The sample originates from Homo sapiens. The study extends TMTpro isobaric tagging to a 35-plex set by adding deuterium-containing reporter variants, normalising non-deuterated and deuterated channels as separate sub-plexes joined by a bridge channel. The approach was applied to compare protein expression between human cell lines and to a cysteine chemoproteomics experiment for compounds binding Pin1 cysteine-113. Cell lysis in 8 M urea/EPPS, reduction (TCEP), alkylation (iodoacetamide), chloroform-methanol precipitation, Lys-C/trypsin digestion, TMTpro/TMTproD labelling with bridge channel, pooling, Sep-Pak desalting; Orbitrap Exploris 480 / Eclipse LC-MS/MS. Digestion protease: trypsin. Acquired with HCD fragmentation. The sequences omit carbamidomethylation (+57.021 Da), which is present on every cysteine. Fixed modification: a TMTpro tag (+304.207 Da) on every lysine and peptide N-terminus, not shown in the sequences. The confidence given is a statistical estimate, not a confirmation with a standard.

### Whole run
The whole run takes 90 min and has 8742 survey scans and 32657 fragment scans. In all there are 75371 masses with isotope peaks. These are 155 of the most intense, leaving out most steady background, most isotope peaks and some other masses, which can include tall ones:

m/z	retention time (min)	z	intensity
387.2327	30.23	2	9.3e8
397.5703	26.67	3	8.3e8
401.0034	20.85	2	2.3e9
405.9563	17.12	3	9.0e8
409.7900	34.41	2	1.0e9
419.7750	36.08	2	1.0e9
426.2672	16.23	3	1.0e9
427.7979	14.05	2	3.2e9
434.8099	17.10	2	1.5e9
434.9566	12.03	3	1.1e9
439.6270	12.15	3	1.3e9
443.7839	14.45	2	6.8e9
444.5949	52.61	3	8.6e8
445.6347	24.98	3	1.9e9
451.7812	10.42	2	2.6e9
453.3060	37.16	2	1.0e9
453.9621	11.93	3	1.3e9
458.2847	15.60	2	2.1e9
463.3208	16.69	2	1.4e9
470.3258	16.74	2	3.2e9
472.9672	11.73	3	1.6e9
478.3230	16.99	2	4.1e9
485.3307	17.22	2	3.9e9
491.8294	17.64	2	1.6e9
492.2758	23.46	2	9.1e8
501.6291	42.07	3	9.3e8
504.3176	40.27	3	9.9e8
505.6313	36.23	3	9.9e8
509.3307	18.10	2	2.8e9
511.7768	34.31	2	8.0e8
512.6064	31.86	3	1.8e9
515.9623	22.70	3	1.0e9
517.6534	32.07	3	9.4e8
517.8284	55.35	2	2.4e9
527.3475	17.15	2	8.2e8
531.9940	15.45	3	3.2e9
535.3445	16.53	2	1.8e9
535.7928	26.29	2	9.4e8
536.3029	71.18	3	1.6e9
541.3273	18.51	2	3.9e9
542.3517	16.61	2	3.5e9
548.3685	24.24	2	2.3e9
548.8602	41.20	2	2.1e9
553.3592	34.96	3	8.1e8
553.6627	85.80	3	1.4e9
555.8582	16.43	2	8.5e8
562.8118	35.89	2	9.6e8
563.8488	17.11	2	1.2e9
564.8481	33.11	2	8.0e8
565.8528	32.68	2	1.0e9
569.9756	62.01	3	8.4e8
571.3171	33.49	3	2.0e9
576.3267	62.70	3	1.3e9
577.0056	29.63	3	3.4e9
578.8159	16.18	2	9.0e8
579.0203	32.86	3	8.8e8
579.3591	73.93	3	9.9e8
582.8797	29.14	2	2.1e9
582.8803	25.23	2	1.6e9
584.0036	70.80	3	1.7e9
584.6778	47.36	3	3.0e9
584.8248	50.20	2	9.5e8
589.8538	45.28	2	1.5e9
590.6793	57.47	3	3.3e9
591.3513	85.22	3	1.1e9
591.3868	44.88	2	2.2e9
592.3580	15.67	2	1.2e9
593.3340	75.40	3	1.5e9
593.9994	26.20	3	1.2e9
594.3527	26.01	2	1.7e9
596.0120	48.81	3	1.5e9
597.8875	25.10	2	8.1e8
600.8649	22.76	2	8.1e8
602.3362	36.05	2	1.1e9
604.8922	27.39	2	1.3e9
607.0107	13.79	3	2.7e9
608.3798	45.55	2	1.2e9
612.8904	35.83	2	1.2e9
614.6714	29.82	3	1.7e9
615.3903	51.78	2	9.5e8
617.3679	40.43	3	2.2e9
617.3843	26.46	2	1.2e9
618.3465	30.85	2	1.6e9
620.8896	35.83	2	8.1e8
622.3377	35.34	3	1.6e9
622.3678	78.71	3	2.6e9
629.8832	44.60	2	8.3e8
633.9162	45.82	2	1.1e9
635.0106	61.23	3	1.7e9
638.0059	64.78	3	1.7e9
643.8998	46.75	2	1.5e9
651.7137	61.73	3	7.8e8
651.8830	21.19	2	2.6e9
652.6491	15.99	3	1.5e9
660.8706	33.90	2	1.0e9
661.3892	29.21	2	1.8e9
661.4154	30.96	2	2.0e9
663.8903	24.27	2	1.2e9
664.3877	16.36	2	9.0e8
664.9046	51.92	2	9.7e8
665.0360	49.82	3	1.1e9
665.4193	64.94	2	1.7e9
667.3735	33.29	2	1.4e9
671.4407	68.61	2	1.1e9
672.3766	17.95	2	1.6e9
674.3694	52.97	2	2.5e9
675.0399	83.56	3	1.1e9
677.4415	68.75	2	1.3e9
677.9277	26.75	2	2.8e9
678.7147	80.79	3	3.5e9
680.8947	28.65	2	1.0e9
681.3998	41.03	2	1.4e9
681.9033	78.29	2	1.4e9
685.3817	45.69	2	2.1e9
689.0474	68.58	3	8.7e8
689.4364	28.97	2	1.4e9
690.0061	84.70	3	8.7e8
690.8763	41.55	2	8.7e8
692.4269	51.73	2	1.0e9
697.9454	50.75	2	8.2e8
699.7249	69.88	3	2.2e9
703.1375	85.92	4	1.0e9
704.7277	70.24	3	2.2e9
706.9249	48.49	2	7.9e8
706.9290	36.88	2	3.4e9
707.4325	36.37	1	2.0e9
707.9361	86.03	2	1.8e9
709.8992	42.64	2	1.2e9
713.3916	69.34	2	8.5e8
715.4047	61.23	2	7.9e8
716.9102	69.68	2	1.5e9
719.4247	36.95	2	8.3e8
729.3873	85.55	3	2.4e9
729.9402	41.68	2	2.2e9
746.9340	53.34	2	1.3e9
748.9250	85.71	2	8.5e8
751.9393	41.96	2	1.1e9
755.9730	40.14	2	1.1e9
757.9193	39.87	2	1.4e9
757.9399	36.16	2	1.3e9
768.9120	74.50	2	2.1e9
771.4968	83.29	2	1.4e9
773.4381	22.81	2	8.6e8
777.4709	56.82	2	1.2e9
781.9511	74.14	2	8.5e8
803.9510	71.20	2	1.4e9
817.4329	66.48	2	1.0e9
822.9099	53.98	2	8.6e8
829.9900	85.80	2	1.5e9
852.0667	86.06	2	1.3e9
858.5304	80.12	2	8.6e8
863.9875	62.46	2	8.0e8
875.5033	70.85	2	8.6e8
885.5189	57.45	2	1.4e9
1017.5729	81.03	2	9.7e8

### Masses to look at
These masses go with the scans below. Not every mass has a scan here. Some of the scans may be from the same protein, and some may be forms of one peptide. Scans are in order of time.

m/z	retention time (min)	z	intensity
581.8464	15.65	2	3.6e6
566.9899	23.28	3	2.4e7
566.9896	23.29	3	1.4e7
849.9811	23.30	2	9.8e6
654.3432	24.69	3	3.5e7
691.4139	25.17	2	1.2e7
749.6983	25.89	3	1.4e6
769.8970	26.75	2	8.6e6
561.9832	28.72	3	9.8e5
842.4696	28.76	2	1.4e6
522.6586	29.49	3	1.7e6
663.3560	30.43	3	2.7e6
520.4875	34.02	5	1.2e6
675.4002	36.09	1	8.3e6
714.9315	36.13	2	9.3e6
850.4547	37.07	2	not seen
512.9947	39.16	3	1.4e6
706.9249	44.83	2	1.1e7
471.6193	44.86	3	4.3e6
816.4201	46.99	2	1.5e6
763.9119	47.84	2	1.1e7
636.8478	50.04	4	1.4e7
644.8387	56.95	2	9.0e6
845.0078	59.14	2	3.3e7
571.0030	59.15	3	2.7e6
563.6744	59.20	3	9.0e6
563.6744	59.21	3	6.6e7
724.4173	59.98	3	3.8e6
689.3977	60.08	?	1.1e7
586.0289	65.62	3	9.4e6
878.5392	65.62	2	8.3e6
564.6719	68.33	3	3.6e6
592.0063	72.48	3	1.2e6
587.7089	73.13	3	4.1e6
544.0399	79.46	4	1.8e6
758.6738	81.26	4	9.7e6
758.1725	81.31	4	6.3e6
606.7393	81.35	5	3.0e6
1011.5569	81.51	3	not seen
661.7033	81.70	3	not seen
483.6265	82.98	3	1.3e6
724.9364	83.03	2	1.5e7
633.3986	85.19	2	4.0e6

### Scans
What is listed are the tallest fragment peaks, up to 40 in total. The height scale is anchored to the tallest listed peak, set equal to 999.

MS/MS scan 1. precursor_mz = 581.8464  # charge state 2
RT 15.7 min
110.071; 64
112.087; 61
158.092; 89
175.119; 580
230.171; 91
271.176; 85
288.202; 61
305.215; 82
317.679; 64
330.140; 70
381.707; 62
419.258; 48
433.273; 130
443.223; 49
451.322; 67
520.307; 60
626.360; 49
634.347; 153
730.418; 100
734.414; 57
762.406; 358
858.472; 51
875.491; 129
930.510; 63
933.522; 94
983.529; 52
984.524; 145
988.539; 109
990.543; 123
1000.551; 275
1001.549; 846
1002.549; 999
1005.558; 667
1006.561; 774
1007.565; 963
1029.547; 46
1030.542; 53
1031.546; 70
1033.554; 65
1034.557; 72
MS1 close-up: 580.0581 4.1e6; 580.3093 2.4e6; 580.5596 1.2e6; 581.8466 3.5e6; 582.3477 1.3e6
Marked peaks: 175.119 y1, 288.202 y2, 730.418 y6, 433.273 b1, 520.307 b2, 634.347 b3, 762.406 b4, 875.491 b5, 158.092 y1-17, 271.176 y2-17, 626.360 y5-17, 858.472 b5-17, 734.414 a4, 330.140 int(SNQ), 443.223 int(SNQI), 112.087 R-17 immonium, 305.215 whole tag
Best match: QSNQILR
Confidence: confident
Source protein: NF-kappa-B essential modulator (IKBKG, Q9Y6K9)

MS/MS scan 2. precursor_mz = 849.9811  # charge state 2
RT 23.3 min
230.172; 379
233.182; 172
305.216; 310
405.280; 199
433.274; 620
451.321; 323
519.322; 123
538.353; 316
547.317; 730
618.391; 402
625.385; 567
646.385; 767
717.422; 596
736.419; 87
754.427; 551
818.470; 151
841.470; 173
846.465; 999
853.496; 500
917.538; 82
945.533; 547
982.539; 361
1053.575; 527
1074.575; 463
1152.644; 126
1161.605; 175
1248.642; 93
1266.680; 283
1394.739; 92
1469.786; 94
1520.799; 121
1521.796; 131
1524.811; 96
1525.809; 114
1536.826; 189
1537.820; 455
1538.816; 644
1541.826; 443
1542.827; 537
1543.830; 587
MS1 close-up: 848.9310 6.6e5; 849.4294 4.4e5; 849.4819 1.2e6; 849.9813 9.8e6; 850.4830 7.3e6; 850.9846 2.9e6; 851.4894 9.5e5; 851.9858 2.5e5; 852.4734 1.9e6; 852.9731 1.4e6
Marked peaks: 451.321 y1, 538.353 y2, 625.385 y3, 754.427 y4, 853.496 y5, 982.539 y6, 1053.575 y7, 1152.644 y8, 1266.680 y9, 433.274 b1, 547.317 b2, 646.385 b3, 717.422 b4, 846.465 b5, 945.533 b6, 1074.575 b7, 1161.605 b8, 1248.642 b9, 736.419 y4-18, 405.280 a1, 519.322 a2, 618.391 a3, 818.470 a5, 917.538 a6, 841.470 precursor-17(2+), 305.216 whole tag
Best match: QNVAEVESSK
Confidence: confident
Source protein: Serum response factor-binding protein 1 (SRFBP1, Q8NEF9)

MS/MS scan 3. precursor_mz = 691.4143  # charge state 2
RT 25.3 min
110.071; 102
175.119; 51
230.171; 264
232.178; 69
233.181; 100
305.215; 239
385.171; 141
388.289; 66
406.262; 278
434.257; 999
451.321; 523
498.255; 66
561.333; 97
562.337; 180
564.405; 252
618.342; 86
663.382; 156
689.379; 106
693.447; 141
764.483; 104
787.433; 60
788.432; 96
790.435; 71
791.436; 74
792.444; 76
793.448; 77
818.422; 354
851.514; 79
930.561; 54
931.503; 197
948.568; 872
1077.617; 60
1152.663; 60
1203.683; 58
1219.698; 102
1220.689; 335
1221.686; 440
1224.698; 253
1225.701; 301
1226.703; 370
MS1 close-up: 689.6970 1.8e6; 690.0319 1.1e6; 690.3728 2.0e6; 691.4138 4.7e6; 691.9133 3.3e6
Marked peaks: 451.321 y1, 564.405 y2, 693.447 y3, 764.483 y4, 851.514 y5, 948.568 y6, 434.257 b1, 618.342 b3, 689.379 b4, 818.422 b5, 931.503 b6, 930.561 y6-18, 406.262 a1, 385.171 int(PSAE), 498.255 int(PSAEI), 305.215 whole tag
Best match: EPSAEIK
Confidence: confident
Source protein: Bromodomain-containing protein 8 (BRD8, Q9H0E9)

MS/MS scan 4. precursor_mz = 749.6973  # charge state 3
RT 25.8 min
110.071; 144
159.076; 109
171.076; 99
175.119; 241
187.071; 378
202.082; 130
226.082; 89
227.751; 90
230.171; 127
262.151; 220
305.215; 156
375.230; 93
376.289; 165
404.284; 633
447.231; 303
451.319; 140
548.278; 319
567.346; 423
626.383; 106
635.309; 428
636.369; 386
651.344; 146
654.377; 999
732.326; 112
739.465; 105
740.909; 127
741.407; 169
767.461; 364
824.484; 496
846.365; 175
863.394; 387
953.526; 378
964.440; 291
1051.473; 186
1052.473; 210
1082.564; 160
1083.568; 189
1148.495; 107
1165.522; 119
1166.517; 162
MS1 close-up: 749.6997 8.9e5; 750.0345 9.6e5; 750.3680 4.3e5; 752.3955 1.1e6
Marked peaks: 175.119 y1, 262.151 y2, 447.231 y4, 548.278 y5, 635.309 y6, 863.394 y8, 964.440 y9, 1051.473 y10, 1165.522 y11, 404.284 b1, 567.346 b2, 654.377 b3, 767.461 b4, 824.484 b5, 953.526 b6, 1082.564 b7, 732.326 y7-17, 846.365 y8-17, 1148.495 y11-17, 636.369 b3-18, 376.289 a1, 626.383 a3, 739.465 a4, 159.076 int(TG), 187.071 int(GE), 202.082 int(NS), 305.215 whole tag, 1052.473 y10 isotope, 1083.568 b7 isotope, 1166.517 y11 isotope
Best match: VYSLGEENSTNNSTGQSR
Confidence: confident
Source protein: Vang-like protein 2 (VANGL2, Q9ULK5)

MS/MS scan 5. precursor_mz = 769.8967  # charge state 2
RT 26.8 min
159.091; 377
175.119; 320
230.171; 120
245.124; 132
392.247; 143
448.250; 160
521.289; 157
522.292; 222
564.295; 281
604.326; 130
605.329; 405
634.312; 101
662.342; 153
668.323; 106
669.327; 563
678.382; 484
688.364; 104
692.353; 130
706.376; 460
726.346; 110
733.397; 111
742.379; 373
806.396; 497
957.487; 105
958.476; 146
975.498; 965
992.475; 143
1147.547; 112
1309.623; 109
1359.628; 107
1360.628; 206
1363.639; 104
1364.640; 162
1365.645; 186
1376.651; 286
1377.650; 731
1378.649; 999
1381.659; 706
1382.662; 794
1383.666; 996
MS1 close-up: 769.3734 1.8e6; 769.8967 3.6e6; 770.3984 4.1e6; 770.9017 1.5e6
Marked peaks: 175.119 y1, 448.250 y4, 733.397 y6, 975.498 y8, 1147.547 y10, 392.247 b1, 564.295 b3, 692.353 b4, 806.396 b5, 992.475 b6, 245.124 y2-17, 957.487 y8-18, 958.476 y8-17, 159.091 W immonium
Best match: SGDQNWVSVSR
Confidence: confident
Source protein: Bromodomain-containing protein 8 (BRD8, Q9H0E9)

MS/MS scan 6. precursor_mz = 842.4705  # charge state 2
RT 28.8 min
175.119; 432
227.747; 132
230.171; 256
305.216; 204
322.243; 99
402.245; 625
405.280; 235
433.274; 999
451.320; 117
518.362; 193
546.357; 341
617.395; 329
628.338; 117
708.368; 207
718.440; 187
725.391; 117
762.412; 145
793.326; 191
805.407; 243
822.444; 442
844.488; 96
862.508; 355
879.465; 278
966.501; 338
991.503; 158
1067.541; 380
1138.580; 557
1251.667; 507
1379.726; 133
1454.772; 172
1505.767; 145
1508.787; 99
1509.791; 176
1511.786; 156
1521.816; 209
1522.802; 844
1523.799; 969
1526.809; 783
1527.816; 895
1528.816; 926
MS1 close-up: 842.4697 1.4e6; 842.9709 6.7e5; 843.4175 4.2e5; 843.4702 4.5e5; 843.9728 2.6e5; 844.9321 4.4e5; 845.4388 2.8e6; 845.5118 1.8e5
Marked peaks: 175.119 y1, 402.245 y4, 628.338 y6, 725.391 y7, 822.444 y8, 879.465 y9, 966.501 y10, 1067.541 y11, 1138.580 y12, 1251.667 y13, 433.274 b1, 546.357 b2, 617.395 b3, 718.440 b4, 708.368 y7-17, 844.488 b6-18, 1379.726 b12-17, 405.280 a1, 518.362 a2, 305.216 whole tag
Best match: QIATSGPPPEGGLR
Confidence: confident
Source protein: Small VCP/p97-interacting protein (SVIP, Q8NHG7)

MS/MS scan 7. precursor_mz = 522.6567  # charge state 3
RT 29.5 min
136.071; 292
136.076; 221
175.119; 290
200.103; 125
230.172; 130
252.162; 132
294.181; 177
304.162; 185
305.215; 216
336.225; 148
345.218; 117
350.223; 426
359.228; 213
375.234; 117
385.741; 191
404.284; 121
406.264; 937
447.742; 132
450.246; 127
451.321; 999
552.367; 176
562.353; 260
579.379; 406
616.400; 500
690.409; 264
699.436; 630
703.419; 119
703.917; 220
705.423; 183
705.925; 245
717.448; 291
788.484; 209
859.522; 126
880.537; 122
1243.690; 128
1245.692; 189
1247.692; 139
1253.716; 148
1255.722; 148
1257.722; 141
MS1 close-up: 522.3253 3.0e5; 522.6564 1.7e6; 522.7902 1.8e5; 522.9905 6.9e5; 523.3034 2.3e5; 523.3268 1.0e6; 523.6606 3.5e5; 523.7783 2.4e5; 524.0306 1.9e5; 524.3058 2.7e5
Marked peaks: 451.321 y1, 579.379 y2, 406.264 b1, 616.400 b3, 717.448 b4, 788.484 b5, 859.522 b6, 562.353 y2-17, 690.409 y3-17, 699.436 b4-18, 200.103 int(AQ), 305.215 whole tag
Best match: TPLTAAQQK
Confidence: confident
Source protein: Protein capicua homolog (CIC, Q96RK0)

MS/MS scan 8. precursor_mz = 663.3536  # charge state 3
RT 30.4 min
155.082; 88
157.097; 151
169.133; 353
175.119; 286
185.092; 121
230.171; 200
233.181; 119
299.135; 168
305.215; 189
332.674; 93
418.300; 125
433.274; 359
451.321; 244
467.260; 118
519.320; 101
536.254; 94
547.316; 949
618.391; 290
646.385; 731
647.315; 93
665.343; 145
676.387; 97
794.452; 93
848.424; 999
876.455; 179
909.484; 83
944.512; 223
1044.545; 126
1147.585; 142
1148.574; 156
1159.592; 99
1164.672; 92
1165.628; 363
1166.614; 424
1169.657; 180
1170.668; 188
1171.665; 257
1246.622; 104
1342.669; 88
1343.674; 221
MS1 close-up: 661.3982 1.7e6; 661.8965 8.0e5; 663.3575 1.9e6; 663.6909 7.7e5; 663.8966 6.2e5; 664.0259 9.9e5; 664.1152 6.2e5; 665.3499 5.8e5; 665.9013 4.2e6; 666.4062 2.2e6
Marked peaks: 175.119 y1, 332.674 y5(2+), 848.424 y7, 1044.545 y9, 1342.669 y13, 433.274 b1, 547.316 b2, 646.385 b3, 944.512 b7, 647.315 y5-17, 519.320 a2, 618.391 a3, 155.082 int(GP), 157.097 int(PS-28), 185.092 int(PS), 299.135 int(PSGG), 305.215 whole tag
Best match: QNVPSGGPVPSPQTYR
Confidence: fairly confident
Source protein: Protein PRRC2B (PRRC2B, Q5JSZ5)

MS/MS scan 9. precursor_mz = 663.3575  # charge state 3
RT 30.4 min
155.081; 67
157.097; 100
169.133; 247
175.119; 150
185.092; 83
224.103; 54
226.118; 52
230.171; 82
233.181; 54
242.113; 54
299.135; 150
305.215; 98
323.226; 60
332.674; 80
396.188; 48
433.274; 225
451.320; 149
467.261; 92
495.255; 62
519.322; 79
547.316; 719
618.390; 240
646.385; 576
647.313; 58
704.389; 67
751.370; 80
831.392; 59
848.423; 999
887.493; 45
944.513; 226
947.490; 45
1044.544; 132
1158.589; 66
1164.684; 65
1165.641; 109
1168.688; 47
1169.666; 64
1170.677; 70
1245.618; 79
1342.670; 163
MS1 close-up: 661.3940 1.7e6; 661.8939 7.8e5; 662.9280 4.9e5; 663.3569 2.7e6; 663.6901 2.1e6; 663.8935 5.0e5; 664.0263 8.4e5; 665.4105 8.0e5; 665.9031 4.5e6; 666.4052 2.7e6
The same precursor as scan 8 and at about the same time. Shared peaks include that scan's b2, b3, b7, y1, y5(2+), y7, y9 and y13.
Marked peaks: 175.119 y1, 332.674 y5(2+), 751.370 y6, 848.423 y7, 947.490 y8, 1044.544 y9, 1158.589 y11, 1245.618 y12, 1342.670 y13, 433.274 b1, 547.316 b2, 646.385 b3, 887.493 b6, 944.513 b7, 647.313 y5-17, 831.392 y7-17, 519.322 a2, 618.390 a3, 155.081 int(GP), 157.097 int(PS-28), 185.092 int(PS), 224.103 int(PSG-18), 226.118 int(PQ), 242.113 int(PSG), 299.135 int(PSGG), 396.188 int(PSGGP), 495.255 int(PSGGPV), 305.215 whole tag
Best match: QNVPSGGPVPSPQTYR
Confidence: confident
Source protein: Protein PRRC2B (PRRC2B, Q5JSZ5)

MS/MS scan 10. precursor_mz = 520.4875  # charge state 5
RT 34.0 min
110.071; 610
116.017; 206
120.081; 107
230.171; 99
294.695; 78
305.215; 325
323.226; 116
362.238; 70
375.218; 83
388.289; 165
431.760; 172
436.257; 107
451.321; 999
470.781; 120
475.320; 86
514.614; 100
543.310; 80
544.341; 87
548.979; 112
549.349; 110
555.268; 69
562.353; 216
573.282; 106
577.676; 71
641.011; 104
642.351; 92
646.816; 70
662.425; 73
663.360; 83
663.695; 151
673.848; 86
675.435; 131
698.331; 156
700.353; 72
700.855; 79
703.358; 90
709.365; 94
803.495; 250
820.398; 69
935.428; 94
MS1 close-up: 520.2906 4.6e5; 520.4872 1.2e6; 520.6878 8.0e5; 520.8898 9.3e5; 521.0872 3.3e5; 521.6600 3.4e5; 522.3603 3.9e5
Marked peaks: 451.321 y1, 362.238 b1, 475.320 b2, 562.353 b3, 675.435 b4, 803.495 b5, 470.781 b6(2+), 548.979 b13(3+), 663.360 b16(3+), 544.341 b3-18, 110.071 H immonium, 305.215 whole tag, 663.695 b16(3+) isotope
Best match: GLSLQHIGRPHSGIDDCK
Confidence: confident
Source protein: ERI1 exoribonuclease 3 (ERI3, O43414)

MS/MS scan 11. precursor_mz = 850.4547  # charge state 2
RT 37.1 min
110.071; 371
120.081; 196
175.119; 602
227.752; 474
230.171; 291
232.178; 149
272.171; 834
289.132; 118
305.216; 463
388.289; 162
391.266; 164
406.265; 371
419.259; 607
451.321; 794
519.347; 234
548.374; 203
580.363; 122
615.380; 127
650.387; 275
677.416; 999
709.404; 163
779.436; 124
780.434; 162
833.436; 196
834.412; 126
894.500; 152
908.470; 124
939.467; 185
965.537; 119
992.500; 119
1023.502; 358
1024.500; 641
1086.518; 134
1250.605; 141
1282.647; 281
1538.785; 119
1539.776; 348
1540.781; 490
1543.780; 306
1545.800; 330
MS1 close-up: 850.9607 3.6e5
Marked peaks: 451.321 y1, 580.363 y2, 677.416 y3, 406.265 b1, 519.347 b2, 650.387 b3, 779.436 b4, 908.470 b5, 1023.502 b6, 305.216 whole tag
Best match: TLMEEDPEK
Confidence: confident
Source protein: NADPH-dependent 3-demethoxyubiquinone 3-hydroxylase, mitochondrial (COQ7, Q99807)

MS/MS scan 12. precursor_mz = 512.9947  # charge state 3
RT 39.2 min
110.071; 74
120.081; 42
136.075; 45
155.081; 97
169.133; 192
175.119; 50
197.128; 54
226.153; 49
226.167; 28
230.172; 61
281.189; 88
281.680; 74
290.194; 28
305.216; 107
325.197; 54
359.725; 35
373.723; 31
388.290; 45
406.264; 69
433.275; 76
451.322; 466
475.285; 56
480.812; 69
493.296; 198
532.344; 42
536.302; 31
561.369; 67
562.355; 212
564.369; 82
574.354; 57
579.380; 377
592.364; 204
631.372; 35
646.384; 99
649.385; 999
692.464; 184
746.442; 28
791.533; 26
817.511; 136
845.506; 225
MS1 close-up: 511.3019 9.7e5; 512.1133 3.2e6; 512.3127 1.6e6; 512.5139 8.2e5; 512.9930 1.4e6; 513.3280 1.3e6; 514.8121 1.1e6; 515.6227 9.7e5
Marked peaks: 451.322 y1, 226.167 y1(2+), 579.380 y2, 290.194 y2(2+), 692.464 y3, 791.533 y4, 406.264 b1, 493.296 b2, 592.364 b3, 649.385 b4, 746.442 b5, 845.506 b6, 561.369 y2-18, 562.355 y2-17, 281.680 y2-17(2+), 475.285 b2-18, 574.354 b3-18, 631.372 b4-18, 564.369 a3, 817.511 a6, 155.081 int(GP), 169.133 int(PV-28), 197.128 int(PV), 305.216 whole tag
Best match: TSVGPVIQK
Confidence: fairly confident
Source protein: NADPH-dependent 3-demethoxyubiquinone 3-hydroxylase, mitochondrial (COQ7, Q99807)

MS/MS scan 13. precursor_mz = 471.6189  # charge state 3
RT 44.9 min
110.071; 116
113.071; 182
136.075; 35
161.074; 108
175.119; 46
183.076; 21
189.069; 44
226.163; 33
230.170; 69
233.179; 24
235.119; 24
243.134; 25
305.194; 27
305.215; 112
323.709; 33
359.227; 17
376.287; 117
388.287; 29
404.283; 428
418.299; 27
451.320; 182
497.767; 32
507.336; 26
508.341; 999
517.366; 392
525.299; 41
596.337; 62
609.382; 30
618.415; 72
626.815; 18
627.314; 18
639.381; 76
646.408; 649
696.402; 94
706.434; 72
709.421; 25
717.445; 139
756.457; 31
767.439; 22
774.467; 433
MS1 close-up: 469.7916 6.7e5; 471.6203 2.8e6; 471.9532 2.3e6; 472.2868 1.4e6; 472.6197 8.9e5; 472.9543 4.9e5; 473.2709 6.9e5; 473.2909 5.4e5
Marked peaks: 451.320 y1, 226.163 y1(2+), 508.341 y2, 639.381 y3, 696.402 y4, 767.439 y5, 404.283 b1, 517.366 b2, 646.408 b3, 717.445 b4, 774.467 b5, 756.457 b5-18, 376.287 a1, 618.415 a3, 161.074 int(GM-28), 189.069 int(GM), 243.134 int(LE), 305.215 whole tag
Best match: VLEAGMGK
Confidence: confident
Source protein: Protein deacetylase HDAC6 (HDAC6, Q9UBN7)

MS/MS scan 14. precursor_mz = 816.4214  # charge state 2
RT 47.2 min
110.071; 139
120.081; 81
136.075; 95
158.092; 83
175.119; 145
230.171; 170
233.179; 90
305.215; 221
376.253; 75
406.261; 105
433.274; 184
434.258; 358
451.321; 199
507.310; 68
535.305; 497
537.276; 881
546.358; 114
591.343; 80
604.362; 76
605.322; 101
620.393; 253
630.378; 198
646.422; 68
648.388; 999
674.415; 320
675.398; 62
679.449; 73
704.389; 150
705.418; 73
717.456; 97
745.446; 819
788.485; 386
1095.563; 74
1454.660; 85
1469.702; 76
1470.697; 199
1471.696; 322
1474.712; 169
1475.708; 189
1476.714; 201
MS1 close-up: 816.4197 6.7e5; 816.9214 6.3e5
Marked peaks: 175.119 y1, 537.276 y5, 605.322 b3, 704.389 b4, 1095.563 b7, 158.092 y1-17, 120.081 F immonium, 136.075 Y immonium, 305.215 whole tag
Best match: GNEVLYN(deam)GFTGR
Confidence: leaning
Source protein: DNA-directed RNA polymerase II subunit RPB2 (POLR2B, P30876), if the peptide is right

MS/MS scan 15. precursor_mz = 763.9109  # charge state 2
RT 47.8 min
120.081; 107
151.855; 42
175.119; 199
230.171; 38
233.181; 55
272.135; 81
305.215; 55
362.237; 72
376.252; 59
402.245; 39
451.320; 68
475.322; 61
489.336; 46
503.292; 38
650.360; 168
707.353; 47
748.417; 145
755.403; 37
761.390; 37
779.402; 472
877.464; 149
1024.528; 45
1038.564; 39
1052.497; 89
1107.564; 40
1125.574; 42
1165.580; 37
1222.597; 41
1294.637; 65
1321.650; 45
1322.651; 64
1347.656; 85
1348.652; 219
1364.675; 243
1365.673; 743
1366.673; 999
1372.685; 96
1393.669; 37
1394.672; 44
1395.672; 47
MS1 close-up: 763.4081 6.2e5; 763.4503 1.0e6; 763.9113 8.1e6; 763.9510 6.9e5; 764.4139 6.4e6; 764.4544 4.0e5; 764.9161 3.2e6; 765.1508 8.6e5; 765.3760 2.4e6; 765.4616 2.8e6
Marked peaks: 175.119 y1, 402.245 y3, 503.292 y4, 650.360 y5, 779.402 y6, 1052.497 y9, 1165.580 y10, 362.237 b1, 475.322 b2, 748.417 b5, 877.464 b6, 1024.528 b7, 1125.574 b8, 272.135 y2-17, 761.390 y6-18, 1107.564 b8-18, 755.403 precursor-17(2+), 120.081 F immonium, 305.215 whole tag
Best match: GIGTDEFTLNR
Confidence: confident
Source protein: Annexin A3 (ANXA3, P12429)

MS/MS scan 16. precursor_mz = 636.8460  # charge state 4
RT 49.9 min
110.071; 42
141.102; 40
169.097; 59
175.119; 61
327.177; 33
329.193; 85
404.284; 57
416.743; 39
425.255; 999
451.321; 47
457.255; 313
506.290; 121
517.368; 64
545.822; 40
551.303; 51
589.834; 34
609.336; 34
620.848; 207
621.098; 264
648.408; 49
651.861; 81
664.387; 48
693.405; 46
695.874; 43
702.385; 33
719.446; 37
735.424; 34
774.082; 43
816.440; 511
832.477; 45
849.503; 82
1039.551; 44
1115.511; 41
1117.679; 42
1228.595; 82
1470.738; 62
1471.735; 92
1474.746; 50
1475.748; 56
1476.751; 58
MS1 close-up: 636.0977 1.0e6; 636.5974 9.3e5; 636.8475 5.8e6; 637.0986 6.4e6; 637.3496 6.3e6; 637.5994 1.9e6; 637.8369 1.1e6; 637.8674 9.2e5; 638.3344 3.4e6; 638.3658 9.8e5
Marked peaks: 175.119 y1, 329.193 y3, 457.255 y8(2+), 404.284 b1, 517.368 b2, 648.408 b3, 719.446 b4, 545.822 b7(2+), 651.861 b9(2+), 702.385 b10(2+), 849.503 y8-64, 425.255 y8-64(2+), 620.848 precursor-64(4+), 621.098 precursor-64(4+) isotope
Best match: VLMATNRPDTLDPALM(ox)RPGR
Confidence: confident
Source protein: 26S proteasome regulatory subunit 7 (PSMC2, P35998)

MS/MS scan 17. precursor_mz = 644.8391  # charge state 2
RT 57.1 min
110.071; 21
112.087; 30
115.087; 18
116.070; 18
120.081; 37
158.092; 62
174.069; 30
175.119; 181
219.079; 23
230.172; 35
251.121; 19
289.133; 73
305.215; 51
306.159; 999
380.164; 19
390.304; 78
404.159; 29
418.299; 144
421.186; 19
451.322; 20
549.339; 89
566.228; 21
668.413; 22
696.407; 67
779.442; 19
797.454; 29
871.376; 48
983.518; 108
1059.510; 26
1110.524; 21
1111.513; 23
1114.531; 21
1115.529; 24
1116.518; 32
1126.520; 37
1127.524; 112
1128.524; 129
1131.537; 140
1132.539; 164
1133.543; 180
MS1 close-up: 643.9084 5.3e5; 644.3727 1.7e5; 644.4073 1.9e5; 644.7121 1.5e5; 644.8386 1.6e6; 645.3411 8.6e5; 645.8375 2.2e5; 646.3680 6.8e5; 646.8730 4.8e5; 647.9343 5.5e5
Marked peaks: 175.119 y1, 306.159 y2, 421.186 y3, 871.376 y7, 418.299 b1, 549.339 b2, 696.407 b3, 797.454 b4, 983.518 b6, 158.092 y1-17, 289.133 y2-17, 404.159 y3-17, 779.442 b4-18, 390.304 a1, 668.413 a3, 380.164 int(MFT), 112.087 R-17 immonium, 120.081 F immonium, 305.215 whole tag
Best match: IMFTADMR
Confidence: confident
Source protein: Kelch-like protein 15 (KLHL15, Q96M94)

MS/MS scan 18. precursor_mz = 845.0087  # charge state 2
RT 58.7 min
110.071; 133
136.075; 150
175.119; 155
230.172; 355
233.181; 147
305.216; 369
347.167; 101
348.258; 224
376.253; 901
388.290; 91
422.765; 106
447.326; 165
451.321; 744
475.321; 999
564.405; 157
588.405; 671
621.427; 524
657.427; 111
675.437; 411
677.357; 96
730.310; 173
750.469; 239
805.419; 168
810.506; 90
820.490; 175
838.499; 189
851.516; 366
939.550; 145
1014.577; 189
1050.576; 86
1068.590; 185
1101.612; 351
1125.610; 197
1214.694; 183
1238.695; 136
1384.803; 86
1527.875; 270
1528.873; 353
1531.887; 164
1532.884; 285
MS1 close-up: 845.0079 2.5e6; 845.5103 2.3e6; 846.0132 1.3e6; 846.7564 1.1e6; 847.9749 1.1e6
Marked peaks: 451.321 y1, 564.405 y2, 621.427 y3, 750.469 y4, 851.516 y5, 1014.577 y6, 1101.612 y7, 1214.694 y8, 376.253 b1, 475.321 b2, 588.405 b3, 675.437 b4, 838.499 b5, 939.550 b6, 1068.590 b7, 1125.610 b8, 1238.695 b9, 657.427 b4-18, 820.490 b5-18, 1050.576 b7-18, 348.258 a1, 447.326 a2, 810.506 a5, 136.075 Y immonium, 305.216 whole tag
Best match: AVISYTEGLK
Confidence: confident
Source protein: Tetratricopeptide repeat protein 4 (TTC4, O95801)

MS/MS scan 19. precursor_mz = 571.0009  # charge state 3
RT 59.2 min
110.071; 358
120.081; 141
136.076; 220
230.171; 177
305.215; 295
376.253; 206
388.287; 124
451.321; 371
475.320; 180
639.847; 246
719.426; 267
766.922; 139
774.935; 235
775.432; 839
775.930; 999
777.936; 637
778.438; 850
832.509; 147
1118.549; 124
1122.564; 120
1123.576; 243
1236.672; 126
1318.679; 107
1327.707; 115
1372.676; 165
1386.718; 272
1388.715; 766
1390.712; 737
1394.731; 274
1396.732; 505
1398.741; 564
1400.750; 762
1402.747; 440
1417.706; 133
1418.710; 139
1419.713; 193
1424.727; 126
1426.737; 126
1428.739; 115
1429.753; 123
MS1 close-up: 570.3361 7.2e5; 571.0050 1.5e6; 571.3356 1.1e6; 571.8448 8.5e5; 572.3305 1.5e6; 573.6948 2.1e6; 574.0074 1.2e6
Marked peaks: 451.321 y1, 1123.576 y7, 1236.672 y8, 376.253 b1, 475.320 b2, 136.076 Y immonium, 305.215 whole tag
Best match: AVISYTEGLK with a sodium ion in place of a proton (+21.982 Da) (unlocalised)
Confidence: doubtful
Source protein: Tetratricopeptide repeat protein 4 (TTC4, O95801), if the peptide is right

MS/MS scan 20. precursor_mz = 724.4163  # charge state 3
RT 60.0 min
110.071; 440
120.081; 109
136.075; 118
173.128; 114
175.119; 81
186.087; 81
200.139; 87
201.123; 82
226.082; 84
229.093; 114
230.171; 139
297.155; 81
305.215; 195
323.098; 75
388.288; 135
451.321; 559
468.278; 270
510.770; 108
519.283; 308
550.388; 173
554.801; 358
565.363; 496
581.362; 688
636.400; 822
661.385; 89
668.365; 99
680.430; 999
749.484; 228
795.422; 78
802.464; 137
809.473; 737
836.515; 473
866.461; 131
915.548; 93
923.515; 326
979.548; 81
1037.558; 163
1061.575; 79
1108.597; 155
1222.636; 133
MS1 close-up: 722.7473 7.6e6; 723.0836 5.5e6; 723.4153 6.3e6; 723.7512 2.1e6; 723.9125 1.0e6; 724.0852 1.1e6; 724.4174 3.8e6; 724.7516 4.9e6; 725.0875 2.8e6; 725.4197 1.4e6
Marked peaks: 451.321 y1, 565.363 y2, 636.400 y3, 749.484 y4, 836.515 y5, 468.278 b1, 581.362 b2, 680.430 b3, 809.473 b4, 923.515 b5, 1037.558 b6, 1108.597 b7, 1222.636 b8, 173.128 int(IS-28), 186.087 int(NA), 201.123 int(IS), 229.093 int(NN), 136.075 Y immonium, 305.215 whole tag
Best match: YLVENNANISIANK
Confidence: confident
Source protein: Protein fem-1 homolog B (FEM1B, Q9UK73)

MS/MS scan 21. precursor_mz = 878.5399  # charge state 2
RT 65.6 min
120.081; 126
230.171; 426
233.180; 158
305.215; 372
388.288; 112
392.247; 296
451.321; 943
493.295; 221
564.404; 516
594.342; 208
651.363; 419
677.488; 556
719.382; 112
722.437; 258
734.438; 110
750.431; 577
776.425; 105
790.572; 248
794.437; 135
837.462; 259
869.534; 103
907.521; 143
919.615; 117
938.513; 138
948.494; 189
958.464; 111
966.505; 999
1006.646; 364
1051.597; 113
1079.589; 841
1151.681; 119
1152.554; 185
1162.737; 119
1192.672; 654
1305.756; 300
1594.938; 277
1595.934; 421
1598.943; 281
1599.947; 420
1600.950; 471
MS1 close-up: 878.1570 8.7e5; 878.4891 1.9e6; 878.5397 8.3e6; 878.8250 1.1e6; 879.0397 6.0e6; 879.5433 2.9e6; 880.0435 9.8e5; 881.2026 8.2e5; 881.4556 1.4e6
Marked peaks: 451.321 y1, 564.404 y2, 677.488 y3, 790.572 y4, 919.615 y5, 1006.646 y6, 1162.737 y8, 392.247 b1, 493.295 b2, 594.342 b3, 651.363 b4, 750.431 b5, 837.462 b6, 966.505 b7, 1079.589 b8, 1192.672 b9, 1305.756 b10, 948.494 b7-18, 722.437 a5, 938.513 a7, 1051.597 a8, 869.534 precursor-18(2+), 305.215 whole tag
Best match: STTGVSEILLK
Confidence: confident
Source protein: Protein fem-1 homolog B (FEM1B, Q9UK73)

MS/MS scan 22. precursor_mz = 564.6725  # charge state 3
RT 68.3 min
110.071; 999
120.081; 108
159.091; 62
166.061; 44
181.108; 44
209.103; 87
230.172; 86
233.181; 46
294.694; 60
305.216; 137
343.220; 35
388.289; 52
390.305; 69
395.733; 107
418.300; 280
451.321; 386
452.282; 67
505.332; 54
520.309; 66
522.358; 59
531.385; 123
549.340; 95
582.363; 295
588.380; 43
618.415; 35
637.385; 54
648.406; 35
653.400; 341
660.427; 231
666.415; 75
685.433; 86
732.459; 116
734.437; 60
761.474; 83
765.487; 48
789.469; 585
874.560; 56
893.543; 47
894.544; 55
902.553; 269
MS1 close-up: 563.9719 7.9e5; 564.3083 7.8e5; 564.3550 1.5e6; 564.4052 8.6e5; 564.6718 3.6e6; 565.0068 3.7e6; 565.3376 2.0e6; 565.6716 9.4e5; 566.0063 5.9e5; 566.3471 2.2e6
Marked peaks: 451.321 y1, 582.363 y2, 653.400 y3, 395.733 y4(2+), 418.300 b1, 531.385 b2, 660.427 b3, 789.469 b4, 902.553 b5, 520.309 b6(2+), 390.305 a1, 761.474 a4, 874.560 a5, 181.108 int(HA-28), 209.103 int(HA), 110.071 H immonium, 305.216 whole tag
Best match: LLEEIHAMK
Confidence: confident
Source protein: Serum response factor-binding protein 1 (SRFBP1, Q8NEF9)
Probable co-eluting peptide: LFTVQIPHK (3+, m/z 564.36): 588.380 y2, 666.415 b3, 685.433 y3, 765.487 b4, 893.543 b5

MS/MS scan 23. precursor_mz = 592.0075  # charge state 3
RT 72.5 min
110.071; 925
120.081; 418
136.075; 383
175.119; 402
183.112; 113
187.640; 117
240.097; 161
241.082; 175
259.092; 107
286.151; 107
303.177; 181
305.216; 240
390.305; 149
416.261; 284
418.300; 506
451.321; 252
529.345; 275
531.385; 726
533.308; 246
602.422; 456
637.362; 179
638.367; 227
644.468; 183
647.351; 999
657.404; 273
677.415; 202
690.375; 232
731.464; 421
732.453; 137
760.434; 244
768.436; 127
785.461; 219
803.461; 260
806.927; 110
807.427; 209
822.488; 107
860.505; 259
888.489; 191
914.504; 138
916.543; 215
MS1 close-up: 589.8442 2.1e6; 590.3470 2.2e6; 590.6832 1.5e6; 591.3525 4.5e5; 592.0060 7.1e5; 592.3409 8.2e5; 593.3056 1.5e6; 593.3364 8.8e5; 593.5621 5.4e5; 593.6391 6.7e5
Marked peaks: 175.119 y1, 303.177 y2, 416.261 y3, 529.345 y4, 657.404 y5, 785.461 y6, 914.504 y7, 418.300 b1, 531.385 b2, 602.422 b3, 731.464 b4, 860.505 b5, 286.151 y2-17, 768.436 y6-17, 390.305 a1, 241.082 int(EE-18), 259.092 int(EE), 305.216 whole tag
Best match: LLAEEEQQLLQR
Confidence: confident
Source protein: E3 ubiquitin-protein ligase TRIM11 (TRIM11, Q96F44)

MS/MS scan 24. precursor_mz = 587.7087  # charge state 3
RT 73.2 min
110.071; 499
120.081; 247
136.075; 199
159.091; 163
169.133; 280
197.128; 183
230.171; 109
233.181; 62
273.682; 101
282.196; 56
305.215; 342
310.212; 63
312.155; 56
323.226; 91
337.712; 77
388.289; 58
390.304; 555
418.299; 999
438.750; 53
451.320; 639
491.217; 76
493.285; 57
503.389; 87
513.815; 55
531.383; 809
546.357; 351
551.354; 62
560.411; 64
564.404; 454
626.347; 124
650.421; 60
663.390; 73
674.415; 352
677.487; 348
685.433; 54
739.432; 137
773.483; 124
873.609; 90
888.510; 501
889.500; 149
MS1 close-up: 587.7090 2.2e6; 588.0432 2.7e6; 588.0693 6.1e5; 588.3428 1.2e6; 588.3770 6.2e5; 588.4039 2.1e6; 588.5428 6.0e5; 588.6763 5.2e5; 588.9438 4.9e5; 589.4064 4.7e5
Marked peaks: 451.320 y1, 564.404 y2, 677.487 y3, 873.609 y5, 418.299 b1, 546.357 b2, 674.415 b3, 773.483 b4, 888.510 b5, 390.304 a1, 169.133 int(PV-28), 197.128 int(PV), 310.212 int(PVL), 312.155 int(VDP), 305.215 whole tag
Best match: LQQVDPVLLK
Confidence: confident
Source protein: Ankyrin repeat domain-containing protein 17 (ANKRD17, O75179)

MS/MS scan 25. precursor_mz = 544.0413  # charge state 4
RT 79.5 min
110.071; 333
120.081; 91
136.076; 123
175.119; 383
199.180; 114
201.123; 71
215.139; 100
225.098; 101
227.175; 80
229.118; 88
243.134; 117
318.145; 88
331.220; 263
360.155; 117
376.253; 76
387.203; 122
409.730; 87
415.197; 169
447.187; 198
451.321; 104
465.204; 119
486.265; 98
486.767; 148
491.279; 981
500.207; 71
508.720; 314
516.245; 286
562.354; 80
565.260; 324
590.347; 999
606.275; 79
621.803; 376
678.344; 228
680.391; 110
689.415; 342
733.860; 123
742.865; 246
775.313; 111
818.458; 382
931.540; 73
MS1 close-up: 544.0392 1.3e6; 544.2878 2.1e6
Marked peaks: 175.119 y1, 331.220 y2, 606.275 y4, 465.204 y7(2+), 508.720 y8(2+), 565.260 y9(2+), 621.803 y10(2+), 678.344 y11(2+), 742.865 y12(2+), 376.253 b1, 491.279 b2, 590.347 b3, 689.415 b4, 818.458 b5, 931.540 b6, 775.313 y6-17, 500.207 y8-17(2+), 733.860 y12-18(2+), 562.354 a3, 199.180 int(LL-28), 201.123 int(LS), 215.139 int(EL-28), 225.098 int(SH), 227.175 int(LL), 229.118 int(VE), 243.134 int(EL), 110.071 H immonium
Best match: ADVVELLLSHADCDRR
Confidence: confident
Source protein: Protein fem-1 homolog B (FEM1B, Q9UK73)

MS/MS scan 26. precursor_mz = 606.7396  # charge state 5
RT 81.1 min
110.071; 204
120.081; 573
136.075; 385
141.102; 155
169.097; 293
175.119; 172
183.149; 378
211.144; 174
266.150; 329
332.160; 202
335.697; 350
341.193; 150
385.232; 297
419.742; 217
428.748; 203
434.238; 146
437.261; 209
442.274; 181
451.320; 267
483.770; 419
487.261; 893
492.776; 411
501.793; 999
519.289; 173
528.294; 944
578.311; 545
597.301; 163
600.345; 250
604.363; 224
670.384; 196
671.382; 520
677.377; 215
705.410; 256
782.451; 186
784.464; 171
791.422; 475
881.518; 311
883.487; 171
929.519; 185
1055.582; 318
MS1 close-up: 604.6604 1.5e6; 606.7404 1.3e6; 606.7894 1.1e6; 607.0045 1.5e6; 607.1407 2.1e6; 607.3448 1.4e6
Marked peaks: 175.119 y1, 487.261 y4, 600.345 y5, 671.382 y6, 784.464 y7, 881.518 y8, 442.274 b1, 670.384 b3, 335.697 b3(2+), 385.232 b4(2+), 428.748 b5(2+), 492.776 b6(2+), 1055.582 b7, 528.294 b7(2+), 419.742 b5-18(2+), 483.770 b6-18(2+), 519.289 b7-18(2+), 141.102 int(AP-28), 169.097 int(AP), 183.149 int(PL-28), 211.144 int(PL), 266.150 int(PPA), 332.160 int(PAY), 434.238 int(PPAPA), 597.301 int(PPAPAY), 110.071 H immonium, 136.075 Y immonium
Best match: HVEVSQAPLPPAPAYLSSPLALPSQR
Confidence: fairly confident
Source protein: NF-kappa-B essential modulator (IKBKG, Q9Y6K9)

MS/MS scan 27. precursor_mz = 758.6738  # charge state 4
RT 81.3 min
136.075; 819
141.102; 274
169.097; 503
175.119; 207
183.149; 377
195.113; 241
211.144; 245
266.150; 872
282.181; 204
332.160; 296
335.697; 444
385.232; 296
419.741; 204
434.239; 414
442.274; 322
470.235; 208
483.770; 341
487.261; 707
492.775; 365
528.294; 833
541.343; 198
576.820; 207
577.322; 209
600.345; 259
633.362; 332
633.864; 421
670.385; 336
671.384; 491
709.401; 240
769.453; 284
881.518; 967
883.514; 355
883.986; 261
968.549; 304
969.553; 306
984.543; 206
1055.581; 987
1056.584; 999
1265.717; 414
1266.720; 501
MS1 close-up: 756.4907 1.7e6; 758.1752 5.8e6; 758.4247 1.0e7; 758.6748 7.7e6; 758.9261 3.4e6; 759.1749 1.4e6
Marked peaks: 175.119 y1, 487.261 y4, 600.345 y5, 671.384 y6, 881.518 y8, 968.549 y9, 442.274 b1, 541.343 b2, 670.385 b3, 335.697 b3(2+), 769.453 b4, 385.232 b4(2+), 984.543 b6, 492.775 b6(2+), 1055.581 b7, 528.294 b7(2+), 576.820 b8(2+), 1265.717 b9, 633.362 b9(2+), 470.235 y4-17, 419.741 b5-18(2+), 483.770 b6-18(2+), 141.102 int(AP-28), 169.097 int(AP), 183.149 int(PL-28), 195.113 int(PP), 211.144 int(PL), 266.150 int(PPA), 282.181 int(APL), 332.160 int(PAY), 434.239 int(PPAPA), 136.075 Y immonium, 577.322 b8(2+) isotope, 633.864 b9(2+) isotope, 969.553 y9 isotope, 1056.584 b7 isotope, 1266.720 b9 isotope
Best match: HVEVSQAPLPPAPAYLSSPLALPSQR isolated at M+2
Confidence: confident
Source protein: NF-kappa-B essential modulator (IKBKG, Q9Y6K9)

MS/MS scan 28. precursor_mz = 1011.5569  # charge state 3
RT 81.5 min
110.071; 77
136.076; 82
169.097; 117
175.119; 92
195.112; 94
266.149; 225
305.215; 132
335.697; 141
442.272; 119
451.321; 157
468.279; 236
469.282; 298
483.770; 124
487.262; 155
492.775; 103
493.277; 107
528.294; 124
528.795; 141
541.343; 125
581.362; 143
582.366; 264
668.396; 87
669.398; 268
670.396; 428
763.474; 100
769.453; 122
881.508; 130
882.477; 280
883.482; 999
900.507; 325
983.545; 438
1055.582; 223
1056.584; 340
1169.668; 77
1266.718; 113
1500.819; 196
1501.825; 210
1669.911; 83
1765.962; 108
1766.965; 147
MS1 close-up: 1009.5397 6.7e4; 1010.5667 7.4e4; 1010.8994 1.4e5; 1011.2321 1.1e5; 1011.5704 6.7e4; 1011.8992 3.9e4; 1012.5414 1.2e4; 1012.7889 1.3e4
Marked peaks: 175.119 y1, 1056.584 y10, 528.795 y10(2+), 1169.668 y11, 1500.819 y14, 1765.962 y17, 883.482 y17(2+), 442.272 b1, 541.343 b2, 670.396 b3, 335.697 b3(2+), 769.453 b4, 492.775 b6(2+), 1055.582 b7, 528.294 b7(2+), 483.770 b6-18(2+), 169.097 int(AP), 195.112 int(PP), 266.149 int(PPA), 110.071 H immonium, 136.076 Y immonium, 305.215 whole tag, 493.277 b6(2+) isotope, 1501.825 y14 isotope, 1766.965 y17 isotope
Best match: HVEVSQAPLPPAPAYLSSPLALPSQ(deam)R isolated at M+2
Confidence: fairly confident
Source protein: NF-kappa-B essential modulator (IKBKG, Q9Y6K9)

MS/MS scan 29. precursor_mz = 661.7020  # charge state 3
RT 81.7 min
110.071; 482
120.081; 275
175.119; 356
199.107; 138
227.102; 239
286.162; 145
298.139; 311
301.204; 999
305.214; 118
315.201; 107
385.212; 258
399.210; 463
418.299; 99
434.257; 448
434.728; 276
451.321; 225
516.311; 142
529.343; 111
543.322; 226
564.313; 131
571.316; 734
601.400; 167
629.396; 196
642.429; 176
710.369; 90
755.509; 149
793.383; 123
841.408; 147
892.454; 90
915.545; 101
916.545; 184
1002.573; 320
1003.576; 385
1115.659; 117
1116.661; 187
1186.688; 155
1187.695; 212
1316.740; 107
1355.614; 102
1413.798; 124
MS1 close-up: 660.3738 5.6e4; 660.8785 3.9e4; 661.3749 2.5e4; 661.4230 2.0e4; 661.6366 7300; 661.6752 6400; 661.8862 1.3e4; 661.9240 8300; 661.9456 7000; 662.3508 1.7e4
Marked peaks: 175.119 y1, 529.343 y4, 642.429 y5, 755.509 y6, 915.545 y7, 1002.573 y8, 1115.659 y9, 1186.688 y10, 434.257 b1, 571.316 b2, 286.162 b2(2+), 399.210 b4(2+), 434.728 b5(2+), 543.322 a2, 199.107 int(PE-28), 227.102 int(PE), 298.139 int(PEA), 110.071 H immonium, 305.214 whole tag, 1003.576 y8 isotope, 1187.695 y10 isotope
Best match: EHPEALSCLLLQLR
Confidence: fairly confident
Source protein: Integrator complex subunit 3 (INTS3, Q68E01)

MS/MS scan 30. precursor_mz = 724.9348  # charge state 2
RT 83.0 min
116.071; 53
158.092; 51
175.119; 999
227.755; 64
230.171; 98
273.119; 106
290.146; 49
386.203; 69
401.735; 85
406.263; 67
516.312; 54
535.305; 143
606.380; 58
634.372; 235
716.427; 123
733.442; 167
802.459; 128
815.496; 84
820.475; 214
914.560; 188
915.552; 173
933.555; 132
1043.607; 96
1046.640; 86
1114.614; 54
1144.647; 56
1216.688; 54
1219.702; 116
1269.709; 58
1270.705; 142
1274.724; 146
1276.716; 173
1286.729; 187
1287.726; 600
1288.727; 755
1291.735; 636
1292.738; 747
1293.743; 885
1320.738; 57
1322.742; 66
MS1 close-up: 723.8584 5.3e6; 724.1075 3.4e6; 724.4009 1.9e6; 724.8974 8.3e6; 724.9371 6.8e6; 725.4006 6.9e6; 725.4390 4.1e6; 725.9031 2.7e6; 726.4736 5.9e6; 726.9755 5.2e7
Marked peaks: 175.119 y1, 290.146 y2, 516.312 y4, 716.427 y6, 815.496 y7, 914.560 y8, 1043.607 y9, 406.263 b1, 535.305 b2, 634.372 b3, 733.442 b4, 820.475 b5, 933.555 b6, 1046.640 b7, 158.092 y1-17, 273.119 y2-17, 386.203 y3-17, 802.459 b5-18, 915.552 b6-18, 606.380 a3
Best match: TEVVSLLLDR
Confidence: confident
Source protein: Ankyrin repeat domain-containing protein 17 (ANKRD17, O75179)

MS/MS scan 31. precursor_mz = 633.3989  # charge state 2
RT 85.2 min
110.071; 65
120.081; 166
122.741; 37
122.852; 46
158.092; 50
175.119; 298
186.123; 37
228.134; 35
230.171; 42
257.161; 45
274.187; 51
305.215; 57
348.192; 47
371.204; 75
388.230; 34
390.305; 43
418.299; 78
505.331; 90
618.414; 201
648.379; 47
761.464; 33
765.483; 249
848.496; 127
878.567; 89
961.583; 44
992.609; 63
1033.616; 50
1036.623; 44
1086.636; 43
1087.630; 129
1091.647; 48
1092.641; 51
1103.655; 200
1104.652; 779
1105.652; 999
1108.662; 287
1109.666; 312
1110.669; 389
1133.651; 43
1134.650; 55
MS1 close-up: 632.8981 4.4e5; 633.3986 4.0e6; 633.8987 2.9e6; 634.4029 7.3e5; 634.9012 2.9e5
Marked peaks: 175.119 y1, 274.187 y2, 388.230 y3, 648.379 y5, 761.464 y6, 848.496 y7, 418.299 b1, 505.331 b2, 618.414 b3, 765.483 b4, 878.567 b5, 992.609 b6, 158.092 y1-17, 257.161 y2-17, 371.204 y3-17, 390.305 a1, 348.192 int(SLF), 120.081 F immonium, 305.215 whole tag
Best match: LSLFLNVR
Confidence: confident
Source protein: Myeloid differentiation primary response protein MyD88 (MYD88, Q99836)

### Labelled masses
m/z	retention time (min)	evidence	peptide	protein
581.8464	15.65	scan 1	QSNQILR	IKBKG
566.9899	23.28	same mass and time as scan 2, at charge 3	QNVAEVESSK	SRFBP1
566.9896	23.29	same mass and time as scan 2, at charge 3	QNVAEVESSK	SRFBP1
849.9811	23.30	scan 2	QNVAEVESSK	SRFBP1
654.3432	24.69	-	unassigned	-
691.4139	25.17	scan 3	EPSAEIK	BRD8
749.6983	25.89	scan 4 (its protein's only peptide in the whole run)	VYSLGEENSTNNSTGQSR	VANGL2 (rests on one peptide)
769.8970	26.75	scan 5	SGDQNWVSVSR	BRD8
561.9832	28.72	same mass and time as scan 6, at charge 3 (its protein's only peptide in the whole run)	QIATSGPPPEGGLR	SVIP (rests on one peptide)
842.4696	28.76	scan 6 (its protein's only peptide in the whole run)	QIATSGPPPEGGLR	SVIP (rests on one peptide)
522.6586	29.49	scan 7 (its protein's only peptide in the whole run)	TPLTAAQQK	CIC (rests on one peptide)
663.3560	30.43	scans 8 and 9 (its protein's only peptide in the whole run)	QNVPSGGPVPSPQTYR	PRRC2B (rests on one peptide)
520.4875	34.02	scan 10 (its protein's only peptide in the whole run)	GLSLQHIGRPHSGIDDCK	ERI3 (rests on one peptide)
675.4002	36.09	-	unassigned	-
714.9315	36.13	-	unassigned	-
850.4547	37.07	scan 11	TLMEEDPEK	COQ7
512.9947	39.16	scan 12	TSVGPVIQK	COQ7
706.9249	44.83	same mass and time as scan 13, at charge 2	VLEAGMGK	HDAC6
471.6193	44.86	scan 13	VLEAGMGK	HDAC6
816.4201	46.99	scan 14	GNEVLYN(deam)GFTGR (uncertain)	POLR2B, if the peptide is right
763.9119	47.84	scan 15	GIGTDEFTLNR	ANXA3
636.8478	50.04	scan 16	VLMATNRPDTLDPALM(ox)RPGR	PSMC2
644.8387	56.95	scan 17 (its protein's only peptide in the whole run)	IMFTADMR	KLHL15 (rests on one peptide)
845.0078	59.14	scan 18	AVISYTEGLK	TTC4
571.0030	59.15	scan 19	AVISYTEGLK and a sodium ion in place of a proton (+21.982 Da), position not fixed by the fragments (only a guess)	TTC4, if the peptide is right
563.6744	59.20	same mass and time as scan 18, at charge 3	AVISYTEGLK	TTC4
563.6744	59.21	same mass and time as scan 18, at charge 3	AVISYTEGLK	TTC4
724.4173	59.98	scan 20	YLVENNANISIANK	FEM1B
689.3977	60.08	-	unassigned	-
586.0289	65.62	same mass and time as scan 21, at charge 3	STTGVSEILLK	FEM1B
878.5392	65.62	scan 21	STTGVSEILLK	FEM1B
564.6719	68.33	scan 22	LLEEIHAMK	SRFBP1
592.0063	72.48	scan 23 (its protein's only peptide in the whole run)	LLAEEEQQLLQR	TRIM11 (rests on one peptide)
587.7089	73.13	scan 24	LQQVDPVLLK	ANKRD17
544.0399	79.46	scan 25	ADVVELLLSHADCDRR	FEM1B
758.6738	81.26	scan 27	HVEVSQAPLPPAPAYLSSPLALPSQR isolated at M+2	IKBKG
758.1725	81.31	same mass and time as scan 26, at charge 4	HVEVSQAPLPPAPAYLSSPLALPSQR	IKBKG
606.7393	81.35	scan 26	HVEVSQAPLPPAPAYLSSPLALPSQR	IKBKG
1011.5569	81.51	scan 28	HVEVSQAPLPPAPAYLSSPLALPSQ(deam)R isolated at M+2	IKBKG
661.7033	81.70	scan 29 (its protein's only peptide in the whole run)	EHPEALSCLLLQLR	INTS3 (rests on one peptide)
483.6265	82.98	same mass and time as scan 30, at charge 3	TEVVSLLLDR	ANKRD17
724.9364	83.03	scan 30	TEVVSLLLDR	ANKRD17
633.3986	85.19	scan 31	LSLFLNVR	MYD88

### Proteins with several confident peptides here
- Scans 1, 26, 27 and 28: 2 peptides of NF-kappa-B essential modulator (IKBKG, Q9Y6K9). These scans cover residues 67-73 and 360-385 of its 419 residues.
- Scans 2 and 22: 2 peptides of Serum response factor-binding protein 1 (SRFBP1, Q8NEF9). These scans cover residues 58-66 and 128-137 of its 429 residues.
- Scans 3 and 5: 2 peptides of Bromodomain-containing protein 8 (BRD8, Q9H0E9). These scans cover residues 34-44 and 503-509 of its 1235 residues.
- Scans 11 and 12: 2 peptides of NADPH-dependent 3-demethoxyubiquinone 3-hydroxylase, mitochondrial (COQ7, Q99807). These scans cover residues 77-85 and 155-163 of its 217 residues.
- Scans 20, 21 and 25: 3 peptides of Protein fem-1 homolog B (FEM1B, Q9UK73). These scans cover residues 139-152, 232-247 and 580-590 of its 627 residues.
- Scans 24 and 30: 2 peptides of Ankyrin repeat domain-containing protein 17 (ANKRD17, O75179). These scans cover residues 929-938 and 1265-1274 of its 2603 residues.